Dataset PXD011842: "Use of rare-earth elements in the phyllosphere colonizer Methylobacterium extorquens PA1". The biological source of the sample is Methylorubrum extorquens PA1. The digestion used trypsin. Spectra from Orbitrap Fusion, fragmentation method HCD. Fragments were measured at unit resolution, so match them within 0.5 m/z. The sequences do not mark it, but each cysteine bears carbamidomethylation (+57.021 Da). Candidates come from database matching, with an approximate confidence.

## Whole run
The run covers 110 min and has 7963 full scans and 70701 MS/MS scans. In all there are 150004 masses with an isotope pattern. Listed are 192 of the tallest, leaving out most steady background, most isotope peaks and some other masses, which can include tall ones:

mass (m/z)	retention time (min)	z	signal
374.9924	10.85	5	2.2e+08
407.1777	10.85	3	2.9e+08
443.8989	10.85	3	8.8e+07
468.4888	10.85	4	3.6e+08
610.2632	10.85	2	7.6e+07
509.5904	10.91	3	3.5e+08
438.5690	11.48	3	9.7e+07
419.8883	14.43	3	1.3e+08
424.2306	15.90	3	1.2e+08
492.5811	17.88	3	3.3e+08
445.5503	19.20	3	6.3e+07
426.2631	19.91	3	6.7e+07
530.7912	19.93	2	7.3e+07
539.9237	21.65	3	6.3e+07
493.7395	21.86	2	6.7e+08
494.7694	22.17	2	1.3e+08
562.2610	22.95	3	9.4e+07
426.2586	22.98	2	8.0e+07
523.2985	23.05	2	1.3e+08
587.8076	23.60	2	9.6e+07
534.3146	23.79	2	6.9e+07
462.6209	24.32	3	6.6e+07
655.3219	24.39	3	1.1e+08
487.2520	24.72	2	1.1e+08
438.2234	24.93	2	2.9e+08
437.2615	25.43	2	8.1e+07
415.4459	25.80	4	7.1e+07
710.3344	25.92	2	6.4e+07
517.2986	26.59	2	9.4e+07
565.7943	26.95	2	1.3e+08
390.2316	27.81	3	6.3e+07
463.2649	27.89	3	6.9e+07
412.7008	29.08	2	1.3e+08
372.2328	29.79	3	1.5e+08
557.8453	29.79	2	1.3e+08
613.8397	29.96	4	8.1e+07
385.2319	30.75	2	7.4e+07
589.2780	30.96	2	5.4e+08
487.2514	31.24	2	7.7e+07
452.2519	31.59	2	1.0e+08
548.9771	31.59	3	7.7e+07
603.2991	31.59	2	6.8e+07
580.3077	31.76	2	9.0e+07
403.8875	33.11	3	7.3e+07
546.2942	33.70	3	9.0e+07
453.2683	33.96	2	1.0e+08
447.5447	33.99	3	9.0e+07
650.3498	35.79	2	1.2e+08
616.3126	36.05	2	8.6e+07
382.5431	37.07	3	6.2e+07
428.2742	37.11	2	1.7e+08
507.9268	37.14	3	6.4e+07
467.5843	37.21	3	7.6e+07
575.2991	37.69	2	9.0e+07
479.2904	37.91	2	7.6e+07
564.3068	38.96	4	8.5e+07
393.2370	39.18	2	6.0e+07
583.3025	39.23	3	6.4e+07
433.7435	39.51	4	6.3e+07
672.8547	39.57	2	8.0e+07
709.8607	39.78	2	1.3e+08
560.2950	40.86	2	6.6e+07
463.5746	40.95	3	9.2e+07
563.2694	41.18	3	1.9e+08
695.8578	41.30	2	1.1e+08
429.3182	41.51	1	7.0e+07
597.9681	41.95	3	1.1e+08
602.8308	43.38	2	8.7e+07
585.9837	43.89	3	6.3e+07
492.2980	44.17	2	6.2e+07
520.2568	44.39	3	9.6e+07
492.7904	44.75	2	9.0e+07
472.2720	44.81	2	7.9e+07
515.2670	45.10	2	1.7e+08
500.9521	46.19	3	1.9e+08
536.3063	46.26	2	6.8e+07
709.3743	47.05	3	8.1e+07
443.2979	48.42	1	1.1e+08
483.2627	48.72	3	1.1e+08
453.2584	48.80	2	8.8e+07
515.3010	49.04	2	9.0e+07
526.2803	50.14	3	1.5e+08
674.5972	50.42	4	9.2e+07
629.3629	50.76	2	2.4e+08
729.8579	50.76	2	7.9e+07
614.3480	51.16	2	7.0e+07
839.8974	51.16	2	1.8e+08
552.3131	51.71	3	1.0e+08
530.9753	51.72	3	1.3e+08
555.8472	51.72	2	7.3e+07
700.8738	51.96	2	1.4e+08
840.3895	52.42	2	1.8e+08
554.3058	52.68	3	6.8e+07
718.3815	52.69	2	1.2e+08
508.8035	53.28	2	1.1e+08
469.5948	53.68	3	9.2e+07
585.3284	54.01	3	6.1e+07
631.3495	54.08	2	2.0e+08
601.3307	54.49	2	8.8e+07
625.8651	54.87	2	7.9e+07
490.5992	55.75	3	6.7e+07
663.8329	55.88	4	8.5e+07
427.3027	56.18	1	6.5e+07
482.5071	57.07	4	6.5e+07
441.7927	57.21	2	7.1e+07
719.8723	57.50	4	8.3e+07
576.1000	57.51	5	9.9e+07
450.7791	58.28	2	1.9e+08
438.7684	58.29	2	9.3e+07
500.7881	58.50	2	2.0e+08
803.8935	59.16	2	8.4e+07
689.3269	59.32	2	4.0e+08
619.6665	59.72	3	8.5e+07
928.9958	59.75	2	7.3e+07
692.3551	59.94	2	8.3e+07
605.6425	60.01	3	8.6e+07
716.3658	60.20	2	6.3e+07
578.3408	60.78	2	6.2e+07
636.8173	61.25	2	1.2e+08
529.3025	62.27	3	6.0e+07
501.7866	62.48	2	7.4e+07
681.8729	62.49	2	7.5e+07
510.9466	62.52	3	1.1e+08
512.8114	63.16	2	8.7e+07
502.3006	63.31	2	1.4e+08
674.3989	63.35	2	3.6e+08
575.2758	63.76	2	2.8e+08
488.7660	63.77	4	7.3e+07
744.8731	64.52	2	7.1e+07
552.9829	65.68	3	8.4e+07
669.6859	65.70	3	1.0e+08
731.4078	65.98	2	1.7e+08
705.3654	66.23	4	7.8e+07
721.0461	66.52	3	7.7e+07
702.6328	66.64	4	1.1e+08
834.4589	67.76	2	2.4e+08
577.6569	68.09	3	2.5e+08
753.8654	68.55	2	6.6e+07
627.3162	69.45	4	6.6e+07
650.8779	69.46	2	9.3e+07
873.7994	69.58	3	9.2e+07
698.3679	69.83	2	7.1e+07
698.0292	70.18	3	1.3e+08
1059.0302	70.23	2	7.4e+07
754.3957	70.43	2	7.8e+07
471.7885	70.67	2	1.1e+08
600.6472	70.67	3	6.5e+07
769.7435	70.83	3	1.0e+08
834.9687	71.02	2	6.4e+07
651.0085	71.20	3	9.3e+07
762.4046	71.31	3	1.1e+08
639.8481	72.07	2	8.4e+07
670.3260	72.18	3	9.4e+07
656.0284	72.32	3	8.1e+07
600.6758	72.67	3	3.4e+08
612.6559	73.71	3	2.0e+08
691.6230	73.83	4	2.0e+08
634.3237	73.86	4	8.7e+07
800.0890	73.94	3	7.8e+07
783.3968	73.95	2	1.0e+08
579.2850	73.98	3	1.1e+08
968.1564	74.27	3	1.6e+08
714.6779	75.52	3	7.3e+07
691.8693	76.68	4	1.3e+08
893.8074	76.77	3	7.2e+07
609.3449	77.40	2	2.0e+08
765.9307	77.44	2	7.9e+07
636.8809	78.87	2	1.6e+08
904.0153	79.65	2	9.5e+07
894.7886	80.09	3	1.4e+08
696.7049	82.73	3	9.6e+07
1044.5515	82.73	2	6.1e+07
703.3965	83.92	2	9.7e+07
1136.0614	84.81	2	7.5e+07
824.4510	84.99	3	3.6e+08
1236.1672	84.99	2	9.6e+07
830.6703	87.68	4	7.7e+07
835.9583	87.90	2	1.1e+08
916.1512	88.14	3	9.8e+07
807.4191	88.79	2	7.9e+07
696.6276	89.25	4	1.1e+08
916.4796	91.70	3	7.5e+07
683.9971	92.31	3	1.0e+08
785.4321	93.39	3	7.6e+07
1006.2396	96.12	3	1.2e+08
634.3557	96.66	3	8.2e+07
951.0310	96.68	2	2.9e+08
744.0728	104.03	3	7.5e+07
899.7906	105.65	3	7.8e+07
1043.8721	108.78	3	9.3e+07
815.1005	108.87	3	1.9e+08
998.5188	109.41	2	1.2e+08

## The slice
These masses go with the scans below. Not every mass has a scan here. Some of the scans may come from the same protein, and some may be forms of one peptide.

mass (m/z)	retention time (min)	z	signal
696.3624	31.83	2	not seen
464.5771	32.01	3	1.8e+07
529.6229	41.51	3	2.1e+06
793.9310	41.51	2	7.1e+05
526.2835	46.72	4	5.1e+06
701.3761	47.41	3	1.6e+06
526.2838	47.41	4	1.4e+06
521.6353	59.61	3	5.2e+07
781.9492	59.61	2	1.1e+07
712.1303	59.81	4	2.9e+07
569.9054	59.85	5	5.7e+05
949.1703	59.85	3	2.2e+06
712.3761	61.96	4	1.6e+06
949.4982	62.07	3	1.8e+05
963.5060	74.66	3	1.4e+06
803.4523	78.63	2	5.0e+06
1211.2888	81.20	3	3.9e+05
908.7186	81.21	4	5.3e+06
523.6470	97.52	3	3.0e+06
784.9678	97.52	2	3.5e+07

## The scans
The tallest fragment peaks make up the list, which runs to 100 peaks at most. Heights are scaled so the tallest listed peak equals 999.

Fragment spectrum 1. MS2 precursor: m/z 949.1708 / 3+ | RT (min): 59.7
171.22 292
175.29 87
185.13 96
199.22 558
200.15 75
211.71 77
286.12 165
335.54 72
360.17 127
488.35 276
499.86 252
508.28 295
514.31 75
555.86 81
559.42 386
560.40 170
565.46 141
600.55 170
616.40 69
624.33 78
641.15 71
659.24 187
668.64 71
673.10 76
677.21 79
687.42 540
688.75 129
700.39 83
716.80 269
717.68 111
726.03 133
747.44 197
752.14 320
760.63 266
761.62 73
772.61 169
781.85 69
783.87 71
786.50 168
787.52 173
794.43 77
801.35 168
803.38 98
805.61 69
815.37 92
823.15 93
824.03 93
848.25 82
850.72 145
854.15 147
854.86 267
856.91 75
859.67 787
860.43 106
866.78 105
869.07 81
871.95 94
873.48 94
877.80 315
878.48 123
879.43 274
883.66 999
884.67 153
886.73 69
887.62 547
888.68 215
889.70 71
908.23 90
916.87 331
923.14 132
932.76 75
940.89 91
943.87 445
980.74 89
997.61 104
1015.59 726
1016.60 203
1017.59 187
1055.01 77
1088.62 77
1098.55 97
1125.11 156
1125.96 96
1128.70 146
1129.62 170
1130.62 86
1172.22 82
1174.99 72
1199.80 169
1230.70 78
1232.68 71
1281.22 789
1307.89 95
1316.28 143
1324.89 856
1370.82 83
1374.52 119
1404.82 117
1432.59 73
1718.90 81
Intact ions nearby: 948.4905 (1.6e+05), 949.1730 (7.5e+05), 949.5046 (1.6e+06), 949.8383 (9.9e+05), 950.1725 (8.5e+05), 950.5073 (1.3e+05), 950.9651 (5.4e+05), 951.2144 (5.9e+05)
Fragment ions: 175.29 -> y1, 360.17 -> y3, 488.35 -> y5, 559.42 -> y6, 687.42 -> y7, 786.50 -> y8, 887.62 -> y9, 1015.59 -> y10, 1128.70 -> y11, 1199.80 -> y12, 600.55 -> y12^2+, 1370.82 -> y14, 803.38 -> y16^2+, 908.23 -> y18^2+, 1174.99 -> y22^2+, 199.22 -> b2, 1404.82 -> b12, 824.03 -> b15^2+, 997.61 -> y10-H2O, 171.22 -> a2, 850.72 -> b16-H2O^2+ or y17-H2O^2+, 859.67 -> y17^2+ or b16^2+, 560.40 -> y6 iso1, 888.68 -> y9 iso1, 1016.60 -> y10 iso1
Putative peptide: VVSPDTFERPIYAGNAIQTVQAGAGKR [secure]

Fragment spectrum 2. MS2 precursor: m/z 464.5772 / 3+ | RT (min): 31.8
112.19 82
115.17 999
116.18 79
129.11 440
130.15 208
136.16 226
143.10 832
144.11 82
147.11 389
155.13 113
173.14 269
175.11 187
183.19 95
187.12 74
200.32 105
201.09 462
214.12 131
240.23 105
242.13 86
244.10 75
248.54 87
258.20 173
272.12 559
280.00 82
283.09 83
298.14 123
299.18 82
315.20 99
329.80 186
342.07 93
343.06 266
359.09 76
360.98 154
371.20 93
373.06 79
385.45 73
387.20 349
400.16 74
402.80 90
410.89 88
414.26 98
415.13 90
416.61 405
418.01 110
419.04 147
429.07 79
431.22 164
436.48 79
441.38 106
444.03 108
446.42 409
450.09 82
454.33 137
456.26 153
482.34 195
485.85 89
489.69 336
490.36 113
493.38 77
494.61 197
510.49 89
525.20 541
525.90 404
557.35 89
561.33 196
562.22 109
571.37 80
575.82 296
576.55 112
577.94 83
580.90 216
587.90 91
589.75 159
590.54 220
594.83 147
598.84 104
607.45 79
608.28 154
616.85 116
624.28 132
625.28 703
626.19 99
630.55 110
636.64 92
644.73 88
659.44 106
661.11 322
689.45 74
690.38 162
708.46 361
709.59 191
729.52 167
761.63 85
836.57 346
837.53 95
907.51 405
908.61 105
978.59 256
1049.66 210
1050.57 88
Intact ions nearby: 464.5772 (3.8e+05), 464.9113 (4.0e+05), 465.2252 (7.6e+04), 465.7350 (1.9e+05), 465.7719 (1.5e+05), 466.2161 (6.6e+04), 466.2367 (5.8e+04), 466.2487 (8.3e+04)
Fragment ions: 147.11 -> y1, 446.42 -> y4, 561.33 -> y5, 708.46 -> y6, 836.57 -> y7, 419.04 -> y7^2+, 907.51 -> y8, 454.33 -> y8^2+, 978.59 -> y9, 489.69 -> y9^2+, 1049.66 -> y10, 525.20 -> y10^2+, 625.28 -> y12^2+, 661.11 -> y13^2+, 143.10 -> b2, 214.12 -> b3, 414.26 -> b5, 416.61 -> b9^2+, 129.11 -> y1-H2O, 258.20 -> y2-H2O, 690.38 -> y6-H2O, 493.38 -> b11-H2O^2+, 115.17 -> a2, 315.20 -> a4, 709.59 -> y6 iso1, 837.53 -> y7 iso1, 908.61 -> y8 iso1, 1050.57 -> y10 iso1
Putative peptide: AAAEAAAKFDGIEK [secure]

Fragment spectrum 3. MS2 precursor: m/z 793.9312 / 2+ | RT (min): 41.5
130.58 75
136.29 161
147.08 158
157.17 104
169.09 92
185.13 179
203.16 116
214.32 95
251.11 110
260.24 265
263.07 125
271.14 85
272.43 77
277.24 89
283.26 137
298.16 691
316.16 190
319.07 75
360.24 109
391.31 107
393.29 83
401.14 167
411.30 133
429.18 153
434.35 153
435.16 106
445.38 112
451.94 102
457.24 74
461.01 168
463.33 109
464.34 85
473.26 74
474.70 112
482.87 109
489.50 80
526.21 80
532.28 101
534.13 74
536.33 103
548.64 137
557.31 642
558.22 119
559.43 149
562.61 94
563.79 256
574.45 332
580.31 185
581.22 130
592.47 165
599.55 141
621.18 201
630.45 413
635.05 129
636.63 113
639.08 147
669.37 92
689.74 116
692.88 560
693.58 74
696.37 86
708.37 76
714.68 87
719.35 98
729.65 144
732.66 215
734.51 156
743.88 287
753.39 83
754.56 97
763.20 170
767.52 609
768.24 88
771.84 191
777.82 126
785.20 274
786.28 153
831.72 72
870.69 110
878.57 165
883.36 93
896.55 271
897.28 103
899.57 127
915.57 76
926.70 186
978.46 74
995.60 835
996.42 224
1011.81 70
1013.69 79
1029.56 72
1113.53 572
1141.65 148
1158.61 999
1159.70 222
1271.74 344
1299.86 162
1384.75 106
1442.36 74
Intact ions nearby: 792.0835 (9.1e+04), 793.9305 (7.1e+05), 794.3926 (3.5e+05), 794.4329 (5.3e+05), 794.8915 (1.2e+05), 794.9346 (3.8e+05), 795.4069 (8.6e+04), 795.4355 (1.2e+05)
Fragment ions: 147.08 -> y1, 260.24 -> y2, 445.38 -> y4, 559.43 -> y5, 630.45 -> y6, 767.52 -> y7, 896.55 -> y8, 995.60 -> y9, 1158.61 -> y10, 1271.74 -> y11, 636.63 -> y11^2+, 1384.75 -> y12, 692.88 -> y12^2+, 203.16 -> b2, 316.16 -> b3, 429.18 -> b4, 592.47 -> b5, 978.46 -> y9-NH3, 489.50 -> y9-H2O^2+, 1141.65 -> y10-NH3, 185.13 -> b2-H2O, 298.16 -> b3-H2O, 411.30 -> b4-H2O, 574.45 -> b5-H2O, 785.20 -> precursor-H2O^2+, 996.42 -> y9 iso1, 1159.70 -> y10 iso1
Putative peptide: TTLLYVEHANGQIK [secure]

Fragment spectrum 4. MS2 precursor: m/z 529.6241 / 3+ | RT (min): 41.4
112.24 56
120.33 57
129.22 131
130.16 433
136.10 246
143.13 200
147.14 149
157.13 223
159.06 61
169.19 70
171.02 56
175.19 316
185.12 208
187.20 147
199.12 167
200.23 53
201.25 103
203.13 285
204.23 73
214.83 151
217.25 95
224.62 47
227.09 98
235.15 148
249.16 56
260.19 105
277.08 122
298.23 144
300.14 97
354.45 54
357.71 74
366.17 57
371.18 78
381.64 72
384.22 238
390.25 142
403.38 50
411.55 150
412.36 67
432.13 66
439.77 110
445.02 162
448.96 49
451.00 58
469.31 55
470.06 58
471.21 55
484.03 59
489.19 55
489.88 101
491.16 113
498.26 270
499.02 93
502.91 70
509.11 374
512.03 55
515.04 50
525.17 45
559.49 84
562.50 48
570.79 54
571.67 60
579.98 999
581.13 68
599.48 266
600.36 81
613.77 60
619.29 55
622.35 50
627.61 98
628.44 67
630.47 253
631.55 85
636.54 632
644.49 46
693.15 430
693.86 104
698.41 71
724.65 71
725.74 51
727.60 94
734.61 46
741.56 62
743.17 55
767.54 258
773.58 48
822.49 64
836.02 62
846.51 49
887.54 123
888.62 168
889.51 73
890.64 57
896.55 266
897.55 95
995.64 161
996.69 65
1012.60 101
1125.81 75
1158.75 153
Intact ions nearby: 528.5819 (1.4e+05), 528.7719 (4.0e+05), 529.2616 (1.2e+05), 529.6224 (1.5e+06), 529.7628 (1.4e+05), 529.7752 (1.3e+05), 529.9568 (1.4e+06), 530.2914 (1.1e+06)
The same neutral mass as scan 3, in a different charge state and at about the same time. The peaks in common include that scan's y5, y6, y7, y8, y9, y10, y11^2+ and y12^2+.
Fragment ions: 147.14 -> y1, 260.19 -> y2, 559.49 -> y5, 630.47 -> y6, 767.54 -> y7, 384.22 -> y7^2+, 896.55 -> y8, 448.96 -> y8^2+, 995.64 -> y9, 498.26 -> y9^2+, 1158.75 -> y10, 579.98 -> y10^2+, 636.54 -> y11^2+, 693.15 -> y12^2+, 203.13 -> b2, 515.04 -> b9^2+, 129.22 -> y1-H2O, 130.16 -> y1-NH3, 627.61 -> y11-H2O^2+, 185.12 -> b2-H2O, 298.23 -> b3-H2O, 175.19 -> a2, 136.10 -> Imm-Y, 631.55 -> y6 iso1, 897.55 -> y8 iso1, 996.69 -> y9 iso1
Putative peptide: TTLLYVEHANGQIK [secure]

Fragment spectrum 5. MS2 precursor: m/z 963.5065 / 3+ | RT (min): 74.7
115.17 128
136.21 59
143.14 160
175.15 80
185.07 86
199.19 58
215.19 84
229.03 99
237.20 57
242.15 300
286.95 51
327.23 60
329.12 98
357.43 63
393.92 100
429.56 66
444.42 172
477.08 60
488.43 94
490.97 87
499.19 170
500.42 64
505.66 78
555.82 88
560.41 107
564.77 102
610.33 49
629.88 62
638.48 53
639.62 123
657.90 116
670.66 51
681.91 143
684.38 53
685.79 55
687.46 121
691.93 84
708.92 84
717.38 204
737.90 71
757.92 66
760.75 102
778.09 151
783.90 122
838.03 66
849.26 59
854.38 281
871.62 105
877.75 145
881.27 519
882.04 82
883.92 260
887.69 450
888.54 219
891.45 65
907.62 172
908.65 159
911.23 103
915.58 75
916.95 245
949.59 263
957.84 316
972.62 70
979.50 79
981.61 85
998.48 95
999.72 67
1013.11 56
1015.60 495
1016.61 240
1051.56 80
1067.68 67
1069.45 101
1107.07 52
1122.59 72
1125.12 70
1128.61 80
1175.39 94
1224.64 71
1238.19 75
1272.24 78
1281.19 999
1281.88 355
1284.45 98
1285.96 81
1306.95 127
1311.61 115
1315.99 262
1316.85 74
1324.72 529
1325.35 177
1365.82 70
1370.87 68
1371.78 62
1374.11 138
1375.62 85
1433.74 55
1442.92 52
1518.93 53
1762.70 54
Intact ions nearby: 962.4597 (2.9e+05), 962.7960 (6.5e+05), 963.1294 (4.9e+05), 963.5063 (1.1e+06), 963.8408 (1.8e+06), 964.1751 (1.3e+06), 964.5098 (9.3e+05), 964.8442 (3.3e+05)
Compared with scan 1, this peptide measures about 43.01 Da heavier. Recurring here: that scan's y1, y5, y7, y9, y10, y11 and y14. Moved by the same mass: scan 1's b2 to 242.15.
Fragment ions: 175.15 -> y1, 488.43 -> y5, 687.46 -> y7, 393.92 -> y8^2+, 887.69 -> y9, 444.42 -> y9^2+, 1015.60 -> y10, 1128.61 -> y11, 564.77 -> y11^2+, 1370.87 -> y14, 685.79 -> y14^2+, 854.38 -> y24^3+, 1374.11 -> y26^2+, 143.14 -> b1, 242.15 -> b2, 329.12 -> b3, 1518.93 -> b13, 881.27 -> b16^2+, 998.48 -> y10-NH3, 115.17 -> a1, 957.84 -> precursor-H2O^3+, 136.21 -> Imm-Y, 888.54 -> y9 iso1, 1016.61 -> y10 iso1, 1371.78 -> y14 iso1
Putative peptide: [+43.0058]-VVSPDTFERPIYAGNAIQTVQAGAGKR [probable]

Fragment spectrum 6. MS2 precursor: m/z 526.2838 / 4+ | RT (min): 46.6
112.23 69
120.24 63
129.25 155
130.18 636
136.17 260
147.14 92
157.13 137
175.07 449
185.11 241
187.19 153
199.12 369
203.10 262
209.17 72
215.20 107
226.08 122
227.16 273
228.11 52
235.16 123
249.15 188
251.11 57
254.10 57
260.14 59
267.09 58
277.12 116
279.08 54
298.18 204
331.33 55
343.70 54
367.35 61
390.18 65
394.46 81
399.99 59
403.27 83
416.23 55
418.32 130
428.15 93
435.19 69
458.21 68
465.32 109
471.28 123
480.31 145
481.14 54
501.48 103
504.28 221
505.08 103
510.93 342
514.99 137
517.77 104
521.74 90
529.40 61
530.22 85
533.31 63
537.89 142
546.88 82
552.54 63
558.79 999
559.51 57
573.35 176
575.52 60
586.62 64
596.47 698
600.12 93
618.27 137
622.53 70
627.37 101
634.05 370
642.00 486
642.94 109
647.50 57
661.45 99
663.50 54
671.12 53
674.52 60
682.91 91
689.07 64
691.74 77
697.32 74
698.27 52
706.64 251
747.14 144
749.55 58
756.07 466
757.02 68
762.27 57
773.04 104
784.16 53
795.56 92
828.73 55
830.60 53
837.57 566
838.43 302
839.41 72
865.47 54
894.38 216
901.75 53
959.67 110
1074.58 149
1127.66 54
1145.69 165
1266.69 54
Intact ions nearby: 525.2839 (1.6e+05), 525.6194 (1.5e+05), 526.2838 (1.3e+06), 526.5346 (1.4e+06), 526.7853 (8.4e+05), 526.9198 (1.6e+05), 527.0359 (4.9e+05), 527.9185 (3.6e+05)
Compared with scan 4, this peptide measures about 515.26 Da heavier. Shared peaks include scan 4's b2, b9^2+, y1 and y2. Moved by the same mass, divided by the ion's charge: scan 4's y5 to 1074.58 (y10 here), y6 to 1145.69 (y11 here), y7^2+ to 642.00 (y12^2+ here), y8^2+ to 706.64 (y13^2+ here), y9^2+ to 756.07 (y14^2+ here).
Fragment ions: 147.14 -> y1, 260.14 -> y2, 418.32 -> y4, 533.31 -> y5, 661.45 -> y6, 331.33 -> y6^2+, 959.67 -> y9, 480.31 -> y9^2+, 1074.58 -> y10, 537.89 -> y10^2+, 1145.69 -> y11, 573.35 -> y11^2+, 642.00 -> y12^2+, 706.64 -> y13^2+, 756.07 -> y14^2+, 837.57 -> y15^2+, 558.79 -> y15^3+, 894.38 -> y16^2+, 596.47 -> y16^3+, 634.05 -> y17^3+, 203.10 -> b2, 514.99 -> b9^2+, 1127.66 -> y11-H2O, 185.11 -> b2-H2O, 298.18 -> b3-H2O, 175.07 -> a2, 471.28 -> y9-H2O^2+ or y13^3+, 136.17 -> Imm-Y
Putative peptide: TTLLYVEHAN[+0.9840]GQIKDGTLK [secure]

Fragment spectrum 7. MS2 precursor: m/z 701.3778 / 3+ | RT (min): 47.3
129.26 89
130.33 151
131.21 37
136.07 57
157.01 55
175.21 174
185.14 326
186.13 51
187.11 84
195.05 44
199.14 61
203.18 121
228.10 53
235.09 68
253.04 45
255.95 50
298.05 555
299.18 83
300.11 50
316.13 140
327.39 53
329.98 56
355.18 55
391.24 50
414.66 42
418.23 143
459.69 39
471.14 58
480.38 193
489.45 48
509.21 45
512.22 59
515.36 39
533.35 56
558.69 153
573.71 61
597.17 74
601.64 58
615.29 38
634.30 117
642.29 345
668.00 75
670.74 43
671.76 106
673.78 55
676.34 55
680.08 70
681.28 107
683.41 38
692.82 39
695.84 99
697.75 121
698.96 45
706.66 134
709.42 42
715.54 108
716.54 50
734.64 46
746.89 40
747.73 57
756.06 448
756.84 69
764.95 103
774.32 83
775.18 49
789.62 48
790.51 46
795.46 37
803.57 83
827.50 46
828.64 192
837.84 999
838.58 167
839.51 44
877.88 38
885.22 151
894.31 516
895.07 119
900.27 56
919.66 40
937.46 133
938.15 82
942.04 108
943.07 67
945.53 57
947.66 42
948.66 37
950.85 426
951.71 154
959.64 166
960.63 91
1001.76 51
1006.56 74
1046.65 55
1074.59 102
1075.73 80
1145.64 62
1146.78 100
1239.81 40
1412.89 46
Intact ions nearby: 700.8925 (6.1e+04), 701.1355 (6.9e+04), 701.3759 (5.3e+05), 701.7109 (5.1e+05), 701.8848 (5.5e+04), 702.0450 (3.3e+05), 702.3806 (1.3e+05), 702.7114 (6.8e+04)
Same neutral mass as scan 6, at another charge. Recurring here: scan 6's y11, y12^2+, y13^2+, y14^2+, y15^2+, y15^3+, y16^2+ and y17^3+.
Fragment ions: 418.23 -> y4, 533.35 -> y5, 774.32 -> y7, 959.64 -> y9, 480.38 -> y9^2+, 1074.59 -> y10, 1145.64 -> y11, 642.29 -> y12^2+, 706.66 -> y13^2+, 756.06 -> y14^2+, 837.84 -> y15^2+, 558.69 -> y15^3+, 894.31 -> y16^2+, 950.85 -> y17^2+, 634.30 -> y17^3+, 203.18 -> b2, 316.13 -> b3, 129.26 -> y1-H2O, 828.64 -> y15-H2O^2+, 885.22 -> y16-H2O^2+, 185.14 -> b2-H2O, 298.05 -> b3-H2O, 175.21 -> a2, 136.07 -> Imm-Y, 775.18 -> y7 iso1, 960.63 -> y9 iso1, 1075.73 -> y10 iso1
Putative peptide: TTLLYVEHAN[+0.9840]GQIKDGTLK [secure]

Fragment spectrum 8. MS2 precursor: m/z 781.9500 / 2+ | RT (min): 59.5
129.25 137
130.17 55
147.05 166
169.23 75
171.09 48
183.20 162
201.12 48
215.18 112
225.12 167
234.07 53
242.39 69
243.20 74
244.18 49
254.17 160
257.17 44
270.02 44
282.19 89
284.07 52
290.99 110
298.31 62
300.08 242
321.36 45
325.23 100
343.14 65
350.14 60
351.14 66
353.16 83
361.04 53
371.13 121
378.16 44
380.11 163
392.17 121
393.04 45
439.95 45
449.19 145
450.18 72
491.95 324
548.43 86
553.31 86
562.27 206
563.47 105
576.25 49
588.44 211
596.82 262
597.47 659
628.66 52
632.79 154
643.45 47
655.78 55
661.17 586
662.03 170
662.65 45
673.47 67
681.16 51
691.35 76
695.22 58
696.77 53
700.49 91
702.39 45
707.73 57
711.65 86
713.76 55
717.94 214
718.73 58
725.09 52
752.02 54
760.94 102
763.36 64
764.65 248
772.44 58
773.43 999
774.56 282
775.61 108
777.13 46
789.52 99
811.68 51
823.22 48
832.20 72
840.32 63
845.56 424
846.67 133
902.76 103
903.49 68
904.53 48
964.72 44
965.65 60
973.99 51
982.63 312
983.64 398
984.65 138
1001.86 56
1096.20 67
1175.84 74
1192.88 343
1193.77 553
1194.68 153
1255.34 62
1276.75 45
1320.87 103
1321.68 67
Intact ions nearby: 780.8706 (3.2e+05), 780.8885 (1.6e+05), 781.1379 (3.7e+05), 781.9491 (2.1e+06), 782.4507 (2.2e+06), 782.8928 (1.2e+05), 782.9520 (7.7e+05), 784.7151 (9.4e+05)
Fragment ions: 147.05 -> y1, 234.07 -> y2, 290.99 -> y3, 392.17 -> y4, 449.19 -> y5, 562.27 -> y6, 845.56 -> y9, 982.63 -> y10, 491.95 -> y10^2+, 548.43 -> y11^2+, 1192.88 -> y12, 596.82 -> y12^2+, 1320.87 -> y14, 243.20 -> b2, 300.08 -> b3, 371.13 -> b4, 789.52 -> b8, 225.12 -> b2-H2O, 282.19 -> b3-H2O, 353.16 -> b4-H2O, 983.64 -> b10-H2O, 215.18 -> a2, 343.14 -> a4, 553.31 -> a6, 661.17 -> y7 or y14^2+, 393.04 -> y4 iso1, 846.67 -> y9 iso1, 984.65 -> b10-H2O iso1, 1321.68 -> y14 iso1
Putative peptide: ELGAPIHALVLGTGSK [secure]

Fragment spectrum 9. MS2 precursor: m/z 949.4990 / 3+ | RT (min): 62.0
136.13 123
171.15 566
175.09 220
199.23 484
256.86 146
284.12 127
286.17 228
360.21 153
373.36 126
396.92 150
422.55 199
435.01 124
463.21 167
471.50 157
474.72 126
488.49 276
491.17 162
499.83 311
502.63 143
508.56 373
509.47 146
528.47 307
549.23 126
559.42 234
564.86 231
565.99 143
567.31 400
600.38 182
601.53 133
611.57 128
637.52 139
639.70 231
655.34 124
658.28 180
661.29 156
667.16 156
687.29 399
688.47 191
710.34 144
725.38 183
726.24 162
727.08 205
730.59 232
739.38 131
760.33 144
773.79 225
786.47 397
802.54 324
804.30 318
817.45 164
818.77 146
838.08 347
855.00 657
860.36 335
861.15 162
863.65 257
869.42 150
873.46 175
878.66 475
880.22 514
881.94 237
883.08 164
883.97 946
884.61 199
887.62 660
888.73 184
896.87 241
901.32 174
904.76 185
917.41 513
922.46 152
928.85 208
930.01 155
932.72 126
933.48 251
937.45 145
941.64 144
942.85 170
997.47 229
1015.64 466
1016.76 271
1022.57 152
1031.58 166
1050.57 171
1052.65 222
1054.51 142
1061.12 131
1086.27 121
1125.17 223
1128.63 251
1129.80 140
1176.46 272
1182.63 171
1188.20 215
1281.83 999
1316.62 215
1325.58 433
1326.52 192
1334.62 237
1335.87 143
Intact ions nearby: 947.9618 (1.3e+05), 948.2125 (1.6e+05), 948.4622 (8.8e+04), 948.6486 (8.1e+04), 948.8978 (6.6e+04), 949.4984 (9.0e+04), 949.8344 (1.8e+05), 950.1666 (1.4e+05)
Compared with scan 1, the neutral mass is about 0.98 Da heavier. The peaks in common include that scan's y1, y3, y5, y6, y7, y8, y9 and y10.
Fragment ions: 175.09 -> y1, 360.21 -> y3, 488.49 -> y5, 559.42 -> y6, 687.29 -> y7, 786.47 -> y8, 887.62 -> y9, 1015.64 -> y10, 508.56 -> y10^2+, 199.23 -> b2, 286.17 -> b3, 1031.58 -> b9, 171.15 -> a2, 564.86 -> b10^2+ or y11^2+, 658.28 -> y13^2+ or y19^3+, 860.36 -> y17^2+ or b16^2+, 1128.63 -> y11 or b10, 136.13 -> Imm-Y, 688.47 -> y7 iso1, 888.73 -> y9 iso1, 1016.76 -> y10 iso1
Putative peptide: VVSPDTFERPIYAGN[+0.9840]AIQTVQAGAGKR [favoured] / VVSPDTFER[+0.9840]PIYAGNAIQTVQAGAGKR [outside chance]
The doubt is over which residue is modified.

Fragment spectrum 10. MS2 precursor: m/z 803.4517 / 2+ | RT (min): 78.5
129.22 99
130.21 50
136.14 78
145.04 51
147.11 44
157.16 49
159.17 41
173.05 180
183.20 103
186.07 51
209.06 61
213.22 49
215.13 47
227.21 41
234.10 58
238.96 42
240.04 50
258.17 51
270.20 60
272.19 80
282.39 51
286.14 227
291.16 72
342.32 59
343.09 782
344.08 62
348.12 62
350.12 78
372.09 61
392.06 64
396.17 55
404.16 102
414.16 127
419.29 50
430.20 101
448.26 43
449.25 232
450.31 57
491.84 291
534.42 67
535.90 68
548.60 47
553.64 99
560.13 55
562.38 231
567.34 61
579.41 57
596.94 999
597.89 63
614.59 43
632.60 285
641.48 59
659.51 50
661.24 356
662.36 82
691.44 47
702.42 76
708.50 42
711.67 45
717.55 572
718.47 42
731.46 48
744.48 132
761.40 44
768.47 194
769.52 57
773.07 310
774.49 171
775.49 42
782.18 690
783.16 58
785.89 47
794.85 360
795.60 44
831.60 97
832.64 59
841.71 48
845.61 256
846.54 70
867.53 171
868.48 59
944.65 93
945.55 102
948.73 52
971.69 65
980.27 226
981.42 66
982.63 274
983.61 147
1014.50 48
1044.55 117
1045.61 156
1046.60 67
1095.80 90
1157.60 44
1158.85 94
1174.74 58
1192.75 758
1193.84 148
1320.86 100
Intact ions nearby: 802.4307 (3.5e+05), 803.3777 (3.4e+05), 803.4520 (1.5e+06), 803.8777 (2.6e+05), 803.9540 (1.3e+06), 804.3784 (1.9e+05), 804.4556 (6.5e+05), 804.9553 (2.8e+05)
Against scan 8, the neutral mass is about 43.00 Da heavier. The peaks in common include that scan's y5, y6, y9, y10, y10^2+, y12, y12^2+ and y14. Shifted by that mass: scan 8's b2 to 286.14, b3 to 343.09, b4 to 414.16.
Fragment ions: 147.11 -> y1, 234.10 -> y2, 291.16 -> y3, 449.25 -> y5, 562.38 -> y6, 774.49 -> y8, 845.61 -> y9, 982.63 -> y10, 491.84 -> y10^2+, 1095.80 -> y11, 1192.75 -> y12, 596.94 -> y12^2+, 632.60 -> y13^2+, 1320.86 -> y14, 717.55 -> y15^2+, 173.05 -> b1, 286.14 -> b2, 343.09 -> b3, 414.16 -> b4, 761.40 -> b7, 945.55 -> b9, 1044.55 -> b10, 1157.60 -> b11, 1174.74 -> y12-H2O, 396.17 -> b4-H2O, 145.04 -> a1, 258.17 -> a2, 661.24 -> y14^2+ or y7, 794.85 -> precursor-H2O^2+, 450.31 -> y5 iso1, 775.49 -> y8 iso1, 846.54 -> y9 iso1, 983.61 -> y10 iso1, 1193.84 -> y12 iso1
Putative peptide: [+43.0058]-ELGAPIHALVLGTGSK [probable]

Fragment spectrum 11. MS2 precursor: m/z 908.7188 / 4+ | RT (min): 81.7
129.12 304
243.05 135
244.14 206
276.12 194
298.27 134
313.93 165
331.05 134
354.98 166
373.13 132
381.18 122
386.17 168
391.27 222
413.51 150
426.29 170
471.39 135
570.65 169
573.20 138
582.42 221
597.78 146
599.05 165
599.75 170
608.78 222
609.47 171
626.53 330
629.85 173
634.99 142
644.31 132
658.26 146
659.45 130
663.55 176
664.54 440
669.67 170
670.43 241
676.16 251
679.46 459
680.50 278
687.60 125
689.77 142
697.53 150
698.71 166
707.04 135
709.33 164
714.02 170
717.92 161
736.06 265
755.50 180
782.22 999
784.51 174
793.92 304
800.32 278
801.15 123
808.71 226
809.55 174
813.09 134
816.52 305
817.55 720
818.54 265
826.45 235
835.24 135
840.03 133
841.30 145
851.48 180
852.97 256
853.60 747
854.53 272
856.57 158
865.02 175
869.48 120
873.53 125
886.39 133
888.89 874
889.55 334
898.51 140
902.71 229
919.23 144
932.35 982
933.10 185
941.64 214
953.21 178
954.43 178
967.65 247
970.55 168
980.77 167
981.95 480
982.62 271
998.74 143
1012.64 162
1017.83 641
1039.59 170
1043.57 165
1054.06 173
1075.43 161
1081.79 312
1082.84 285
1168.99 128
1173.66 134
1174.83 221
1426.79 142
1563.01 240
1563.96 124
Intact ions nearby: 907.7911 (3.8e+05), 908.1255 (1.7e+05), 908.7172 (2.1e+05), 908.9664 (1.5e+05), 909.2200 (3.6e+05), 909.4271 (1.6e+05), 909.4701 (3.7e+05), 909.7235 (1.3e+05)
Fragment ions: 967.65 -> y8, 1563.01 -> y15, 782.22 -> y15^2+, 817.55 -> y16^2+, 932.35 -> y19^2+, 981.95 -> y20^2+, 1081.79 -> y22^2+, 1173.66 -> y24^2+, 244.14 -> b3, 391.27 -> b4, 687.60 -> b7, 816.52 -> b8, 970.55 -> b10, 679.46 -> b15^2+, 736.06 -> b16^2+, 129.12 -> y1-H2O, 1039.59 -> b11-H2O, 676.16 -> y13^2+ or y6, 1563.96 -> y15 iso1
Putative peptide: TAAFKPAEPGSASAAIEAVSAAAPDALGAAYKSEEIAK [secure]

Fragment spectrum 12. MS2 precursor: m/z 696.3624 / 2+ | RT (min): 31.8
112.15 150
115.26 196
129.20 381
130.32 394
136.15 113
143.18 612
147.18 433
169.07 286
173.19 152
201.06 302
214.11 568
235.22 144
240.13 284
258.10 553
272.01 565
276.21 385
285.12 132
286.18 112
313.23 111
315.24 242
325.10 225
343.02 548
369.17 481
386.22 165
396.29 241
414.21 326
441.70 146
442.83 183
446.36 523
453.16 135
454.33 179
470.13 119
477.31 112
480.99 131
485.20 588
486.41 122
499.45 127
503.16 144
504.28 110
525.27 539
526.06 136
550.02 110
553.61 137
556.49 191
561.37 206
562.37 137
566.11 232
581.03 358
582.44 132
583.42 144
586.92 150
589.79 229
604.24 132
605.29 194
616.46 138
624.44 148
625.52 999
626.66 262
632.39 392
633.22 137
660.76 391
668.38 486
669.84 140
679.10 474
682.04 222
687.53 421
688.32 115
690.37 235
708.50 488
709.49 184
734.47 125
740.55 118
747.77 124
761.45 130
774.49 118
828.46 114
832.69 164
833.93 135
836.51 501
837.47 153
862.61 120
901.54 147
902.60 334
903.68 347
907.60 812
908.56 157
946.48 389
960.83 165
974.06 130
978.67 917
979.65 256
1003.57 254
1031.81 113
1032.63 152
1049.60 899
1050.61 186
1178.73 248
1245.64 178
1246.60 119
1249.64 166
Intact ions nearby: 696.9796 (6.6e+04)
The same neutral mass as scan 2, in a different charge state and at about the same time. Recurring here: that scan's y6, y7, y8, y8^2+, y9, y10, y10^2+ and y12^2+.
Fragment ions: 147.18 -> y1, 276.21 -> y2, 446.36 -> y4, 561.37 -> y5, 708.50 -> y6, 836.51 -> y7, 907.60 -> y8, 454.33 -> y8^2+, 978.67 -> y9, 1049.60 -> y10, 525.27 -> y10^2+, 1178.73 -> y11, 1249.64 -> y12, 625.52 -> y12^2+, 143.18 -> b2, 214.11 -> b3, 414.21 -> b5, 485.20 -> b6, 946.48 -> b10, 1003.57 -> b11, 1245.64 -> b13, 129.20 -> y1-H2O, 690.37 -> y6-H2O, 1032.63 -> y10-NH3, 396.29 -> b5-H2O, 315.24 -> a4, 386.22 -> a5, 687.53 -> precursor-H2O^2+, 709.49 -> y6 iso1, 837.47 -> y7 iso1, 908.56 -> y8 iso1, 979.65 -> y9 iso1, 1050.61 -> y10 iso1, 1246.60 -> b13 iso1
Putative peptide: AAAEAAAKFDGIEK [secure]

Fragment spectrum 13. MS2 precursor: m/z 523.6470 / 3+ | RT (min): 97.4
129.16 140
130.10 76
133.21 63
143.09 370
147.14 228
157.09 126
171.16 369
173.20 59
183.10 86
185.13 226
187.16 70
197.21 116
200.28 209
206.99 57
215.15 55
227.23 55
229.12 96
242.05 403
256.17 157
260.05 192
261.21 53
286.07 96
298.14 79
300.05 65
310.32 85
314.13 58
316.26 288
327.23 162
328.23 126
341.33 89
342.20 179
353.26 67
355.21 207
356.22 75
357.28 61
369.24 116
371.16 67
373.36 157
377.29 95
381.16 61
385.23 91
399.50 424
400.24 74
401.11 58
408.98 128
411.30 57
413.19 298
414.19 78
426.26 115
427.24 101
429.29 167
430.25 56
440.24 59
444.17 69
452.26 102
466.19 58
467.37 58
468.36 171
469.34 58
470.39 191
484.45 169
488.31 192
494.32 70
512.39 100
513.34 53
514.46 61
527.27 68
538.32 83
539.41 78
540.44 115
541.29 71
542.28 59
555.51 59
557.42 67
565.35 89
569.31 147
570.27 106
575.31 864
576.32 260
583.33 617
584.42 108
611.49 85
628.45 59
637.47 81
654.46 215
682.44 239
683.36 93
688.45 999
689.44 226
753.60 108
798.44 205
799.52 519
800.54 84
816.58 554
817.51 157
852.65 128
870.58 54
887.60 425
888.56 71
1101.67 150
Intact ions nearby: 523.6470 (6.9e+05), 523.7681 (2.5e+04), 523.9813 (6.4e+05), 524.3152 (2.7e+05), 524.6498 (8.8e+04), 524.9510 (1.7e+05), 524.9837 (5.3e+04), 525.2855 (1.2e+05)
Fragment ions: 147.14 -> y1, 373.36 -> y3, 187.16 -> y3^2+, 488.31 -> y4, 575.31 -> y5, 688.45 -> y6, 816.58 -> y7, 408.98 -> y7^2+, 887.60 -> y8, 1101.67 -> y10, 171.16 -> b2, 355.21 -> b4, 468.36 -> b5, 583.33 -> b6, 682.44 -> b7, 342.20 -> b7^2+, 753.60 -> b8, 377.29 -> b8^2+, 129.16 -> y1-H2O, 557.42 -> y5-H2O, 565.35 -> b6-H2O, 143.09 -> a2, 327.23 -> a4, 242.05 -> b3 or y2-H2O, 469.34 -> b5 iso1, 576.32 -> y5 iso1, 584.42 -> b6 iso1, 683.36 -> b7 iso1, 689.44 -> y6 iso1, 817.51 -> y7 iso1, 888.56 -> y8 iso1
Putative peptide: VAALLDVAQISDIIK [secure]

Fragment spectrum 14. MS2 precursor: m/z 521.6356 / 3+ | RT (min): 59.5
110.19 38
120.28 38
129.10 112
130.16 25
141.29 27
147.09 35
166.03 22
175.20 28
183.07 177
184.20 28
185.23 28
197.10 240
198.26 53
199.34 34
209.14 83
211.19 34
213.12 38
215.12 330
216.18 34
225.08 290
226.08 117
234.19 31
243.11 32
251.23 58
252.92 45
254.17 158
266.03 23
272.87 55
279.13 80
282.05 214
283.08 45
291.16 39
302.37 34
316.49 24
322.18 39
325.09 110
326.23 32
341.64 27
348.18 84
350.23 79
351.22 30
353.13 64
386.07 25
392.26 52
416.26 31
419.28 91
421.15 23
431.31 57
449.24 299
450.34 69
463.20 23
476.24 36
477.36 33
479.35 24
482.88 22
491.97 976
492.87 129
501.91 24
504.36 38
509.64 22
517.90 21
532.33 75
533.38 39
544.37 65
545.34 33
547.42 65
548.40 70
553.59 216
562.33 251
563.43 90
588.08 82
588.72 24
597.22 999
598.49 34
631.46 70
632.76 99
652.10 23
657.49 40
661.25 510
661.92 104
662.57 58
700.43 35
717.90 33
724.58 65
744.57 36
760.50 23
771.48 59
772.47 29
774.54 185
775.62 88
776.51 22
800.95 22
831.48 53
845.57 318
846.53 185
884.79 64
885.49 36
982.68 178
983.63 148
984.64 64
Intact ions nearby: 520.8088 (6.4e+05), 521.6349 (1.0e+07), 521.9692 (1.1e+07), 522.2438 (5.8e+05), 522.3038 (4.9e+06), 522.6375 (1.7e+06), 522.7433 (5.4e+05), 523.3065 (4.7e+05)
Same neutral mass as scan 8, at another charge and at about the same time. Recurring here: that scan's y4, y5, y6, y9, y10, y10^2+, y11^2+ and y12^2+.
Fragment ions: 147.09 -> y1, 234.19 -> y2, 291.16 -> y3, 392.26 -> y4, 197.10 -> y4^2+, 449.24 -> y5, 562.33 -> y6, 774.54 -> y8, 845.57 -> y9, 982.68 -> y10, 491.97 -> y10^2+, 548.40 -> y11^2+, 597.22 -> y12^2+, 632.76 -> y13^2+, 243.11 -> b2, 129.10 -> y1-H2O, 544.37 -> y6-H2O, 588.08 -> y12-H2O^2+, 215.12 -> a2, 225.08 -> b2-H2O or y5^2+, 661.25 -> y14^2+ or y7, 110.19 -> Imm-H, 563.43 -> y6 iso1, 775.62 -> y8 iso1, 846.53 -> y9 iso1
Putative peptide: ELGAPIHALVLGTGSK [secure]

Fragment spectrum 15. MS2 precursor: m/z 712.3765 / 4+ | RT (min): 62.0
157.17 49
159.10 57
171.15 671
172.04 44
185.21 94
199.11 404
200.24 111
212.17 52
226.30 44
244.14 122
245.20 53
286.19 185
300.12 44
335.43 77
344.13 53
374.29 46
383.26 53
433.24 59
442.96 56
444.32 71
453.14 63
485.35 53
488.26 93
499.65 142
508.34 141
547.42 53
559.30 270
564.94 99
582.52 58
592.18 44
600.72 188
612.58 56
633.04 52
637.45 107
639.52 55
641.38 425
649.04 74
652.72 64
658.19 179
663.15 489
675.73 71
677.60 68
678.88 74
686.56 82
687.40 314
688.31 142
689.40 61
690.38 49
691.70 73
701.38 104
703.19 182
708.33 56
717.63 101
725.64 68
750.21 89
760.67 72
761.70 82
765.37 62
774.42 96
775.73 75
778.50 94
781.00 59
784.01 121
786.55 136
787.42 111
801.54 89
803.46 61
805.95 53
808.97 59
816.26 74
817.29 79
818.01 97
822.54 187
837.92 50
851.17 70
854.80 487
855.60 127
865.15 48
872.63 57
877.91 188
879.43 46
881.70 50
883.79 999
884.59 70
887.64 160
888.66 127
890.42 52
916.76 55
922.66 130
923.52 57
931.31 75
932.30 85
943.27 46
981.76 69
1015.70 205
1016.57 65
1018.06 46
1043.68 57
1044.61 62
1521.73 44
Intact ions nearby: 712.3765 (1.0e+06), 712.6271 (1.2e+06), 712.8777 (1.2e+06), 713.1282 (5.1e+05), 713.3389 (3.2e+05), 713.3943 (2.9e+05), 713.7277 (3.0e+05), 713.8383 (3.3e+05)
Against scan 1, this peptide measures about 0.99 Da heavier. Shared peaks include scan 1's b2, y5, y6, y7, y8, y9, y10 and y16^2+.
Fragment ions: 488.26 -> y5, 559.30 -> y6, 687.40 -> y7, 786.55 -> y8, 887.64 -> y9, 444.32 -> y9^2+, 1015.70 -> y10, 508.34 -> y10^2+, 686.56 -> y14^2+, 803.46 -> y16^2+, 701.38 -> y20^3+, 750.21 -> y21^3+, 784.01 -> y22^3+, 822.54 -> y23^3+, 854.80 -> y24^3+, 883.79 -> y25^3+, 199.11 -> b2, 286.19 -> b3, 383.26 -> b4, 703.19 -> b12^2+, 157.17 -> y1-H2O, 171.15 -> a2, 564.94 -> b10^2+ or y11^2+, 658.19 -> y13^2+ or y19^3+, 688.31 -> y7 iso1, 1016.57 -> y10 iso1
Putative peptide: VVSPDTFERPIYAGN[+0.9840]AIQTVQAGAGKR [probable]

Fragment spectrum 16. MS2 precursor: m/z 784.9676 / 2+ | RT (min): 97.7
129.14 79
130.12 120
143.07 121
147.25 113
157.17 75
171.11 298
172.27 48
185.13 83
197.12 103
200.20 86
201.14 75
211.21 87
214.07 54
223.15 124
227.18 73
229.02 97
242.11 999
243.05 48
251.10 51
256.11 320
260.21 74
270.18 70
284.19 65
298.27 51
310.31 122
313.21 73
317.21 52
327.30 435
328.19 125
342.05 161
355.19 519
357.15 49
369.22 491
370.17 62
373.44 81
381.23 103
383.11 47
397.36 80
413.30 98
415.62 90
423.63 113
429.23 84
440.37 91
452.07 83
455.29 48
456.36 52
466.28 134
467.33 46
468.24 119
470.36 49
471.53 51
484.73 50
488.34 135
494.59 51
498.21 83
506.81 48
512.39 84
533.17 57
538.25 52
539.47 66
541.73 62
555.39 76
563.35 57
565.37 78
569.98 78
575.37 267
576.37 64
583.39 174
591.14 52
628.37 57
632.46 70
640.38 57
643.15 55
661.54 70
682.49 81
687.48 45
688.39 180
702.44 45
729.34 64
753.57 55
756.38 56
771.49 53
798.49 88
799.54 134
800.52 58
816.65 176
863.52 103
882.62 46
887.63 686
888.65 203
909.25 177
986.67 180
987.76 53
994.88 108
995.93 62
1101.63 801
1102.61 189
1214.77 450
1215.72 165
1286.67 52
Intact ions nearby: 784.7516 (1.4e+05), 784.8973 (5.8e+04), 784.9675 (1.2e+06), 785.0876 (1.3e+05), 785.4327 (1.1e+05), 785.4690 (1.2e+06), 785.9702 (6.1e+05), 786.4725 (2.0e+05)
The same neutral mass as scan 13, at another charge and at about the same time. The peaks in common include scan 13's y1, y3, y4, y5, y6, y7, y8 and y10.
Fragment ions: 147.25 -> y1, 260.21 -> y2, 373.44 -> y3, 488.34 -> y4, 575.37 -> y5, 688.39 -> y6, 816.65 -> y7, 887.63 -> y8, 986.67 -> y9, 1101.63 -> y10, 1214.77 -> y11, 171.11 -> b2, 242.11 -> b3, 355.19 -> b4, 468.24 -> b5, 583.39 -> b6, 682.49 -> b7, 753.57 -> b8, 129.14 -> y1-H2O, 130.12 -> y1-NH3, 470.36 -> y4-H2O, 798.49 -> y7-H2O, 565.37 -> b6-H2O, 863.52 -> b9-H2O, 143.07 -> a2, 327.30 -> a4, 440.37 -> a5, 555.39 -> a6, 576.37 -> y5 iso1, 888.65 -> y8 iso1, 987.76 -> y9 iso1, 1102.61 -> y10 iso1, 1215.72 -> y11 iso1
Putative peptide: VAALLDVAQISDIIK [secure]

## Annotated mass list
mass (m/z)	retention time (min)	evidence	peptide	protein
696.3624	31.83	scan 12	AAAEAAAKFDGIEK	Electron transfer flavoprotein subunit alpha (B7KV15)
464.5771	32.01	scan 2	AAAEAAAKFDGIEK	Electron transfer flavoprotein subunit alpha (B7KV15)
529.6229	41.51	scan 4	TTLLYVEHANGQIK	Electron transfer flavoprotein subunit alpha (B7KV15)
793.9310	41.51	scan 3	TTLLYVEHANGQIK	Electron transfer flavoprotein subunit alpha (B7KV15)
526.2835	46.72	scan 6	TTLLYVEHAN[+0.9840]GQIKDGTLK	Electron transfer flavoprotein subunit alpha (B7KV15)
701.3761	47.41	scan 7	TTLLYVEHAN[+0.9840]GQIKDGTLK	Electron transfer flavoprotein subunit alpha (B7KV15)
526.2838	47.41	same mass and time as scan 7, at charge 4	TTLLYVEHAN[+0.9840]GQIKDGTLK	Electron transfer flavoprotein subunit alpha (B7KV15)
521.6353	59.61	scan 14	ELGAPIHALVLGTGSK	Electron transfer flavoprotein subunit alpha (B7KV15)
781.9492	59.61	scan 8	ELGAPIHALVLGTGSK	Electron transfer flavoprotein subunit alpha (B7KV15)
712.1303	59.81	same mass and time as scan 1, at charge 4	VVSPDTFERPIYAGNAIQTVQAGAGKR	Electron transfer flavoprotein subunit alpha (B7KV15)
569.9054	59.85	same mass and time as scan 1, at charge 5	VVSPDTFERPIYAGNAIQTVQAGAGKR	Electron transfer flavoprotein subunit alpha (B7KV15)
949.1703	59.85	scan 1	VVSPDTFERPIYAGNAIQTVQAGAGKR	Electron transfer flavoprotein subunit alpha (B7KV15)
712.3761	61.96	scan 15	VVSPDTFERPIYAGN[+0.9840]AIQTVQAGAGKR	Electron transfer flavoprotein subunit alpha (B7KV15)
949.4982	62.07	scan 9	VVSPDTFERPIYAGN[+0.9840]AIQTVQAGAGKR (uncertain)	Electron transfer flavoprotein subunit alpha (B7KV15), if the peptide is right
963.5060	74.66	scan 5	[+43.0058]-VVSPDTFERPIYAGNAIQTVQAGAGKR	Electron transfer flavoprotein subunit alpha (B7KV15)
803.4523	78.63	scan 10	[+43.0058]-ELGAPIHALVLGTGSK	Electron transfer flavoprotein subunit alpha (B7KV15)
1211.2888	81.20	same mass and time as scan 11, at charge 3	TAAFKPAEPGSASAAIEAVSAAAPDALGAAYKSEEIAK	Electron transfer flavoprotein subunit alpha (B7KV15)
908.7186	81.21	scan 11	TAAFKPAEPGSASAAIEAVSAAAPDALGAAYKSEEIAK	Electron transfer flavoprotein subunit alpha (B7KV15)
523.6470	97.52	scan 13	VAALLDVAQISDIIK	Electron transfer flavoprotein subunit alpha (B7KV15)
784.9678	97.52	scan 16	VAALLDVAQISDIIK	Electron transfer flavoprotein subunit alpha (B7KV15)

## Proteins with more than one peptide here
- Scans 1, 2, 3, 4, 5, 6, 7, 8, 10, 11, 12, 13, 14, 15 and 16: 7 peptides of Electron transfer flavoprotein subunit alpha (Mchl_1823, B7KV15, Methylorubrum extorquens). These scans cover residues 2-20, 27-56, 102-143 and 149-186 of its 317 residues. Scan 9 may belong here too.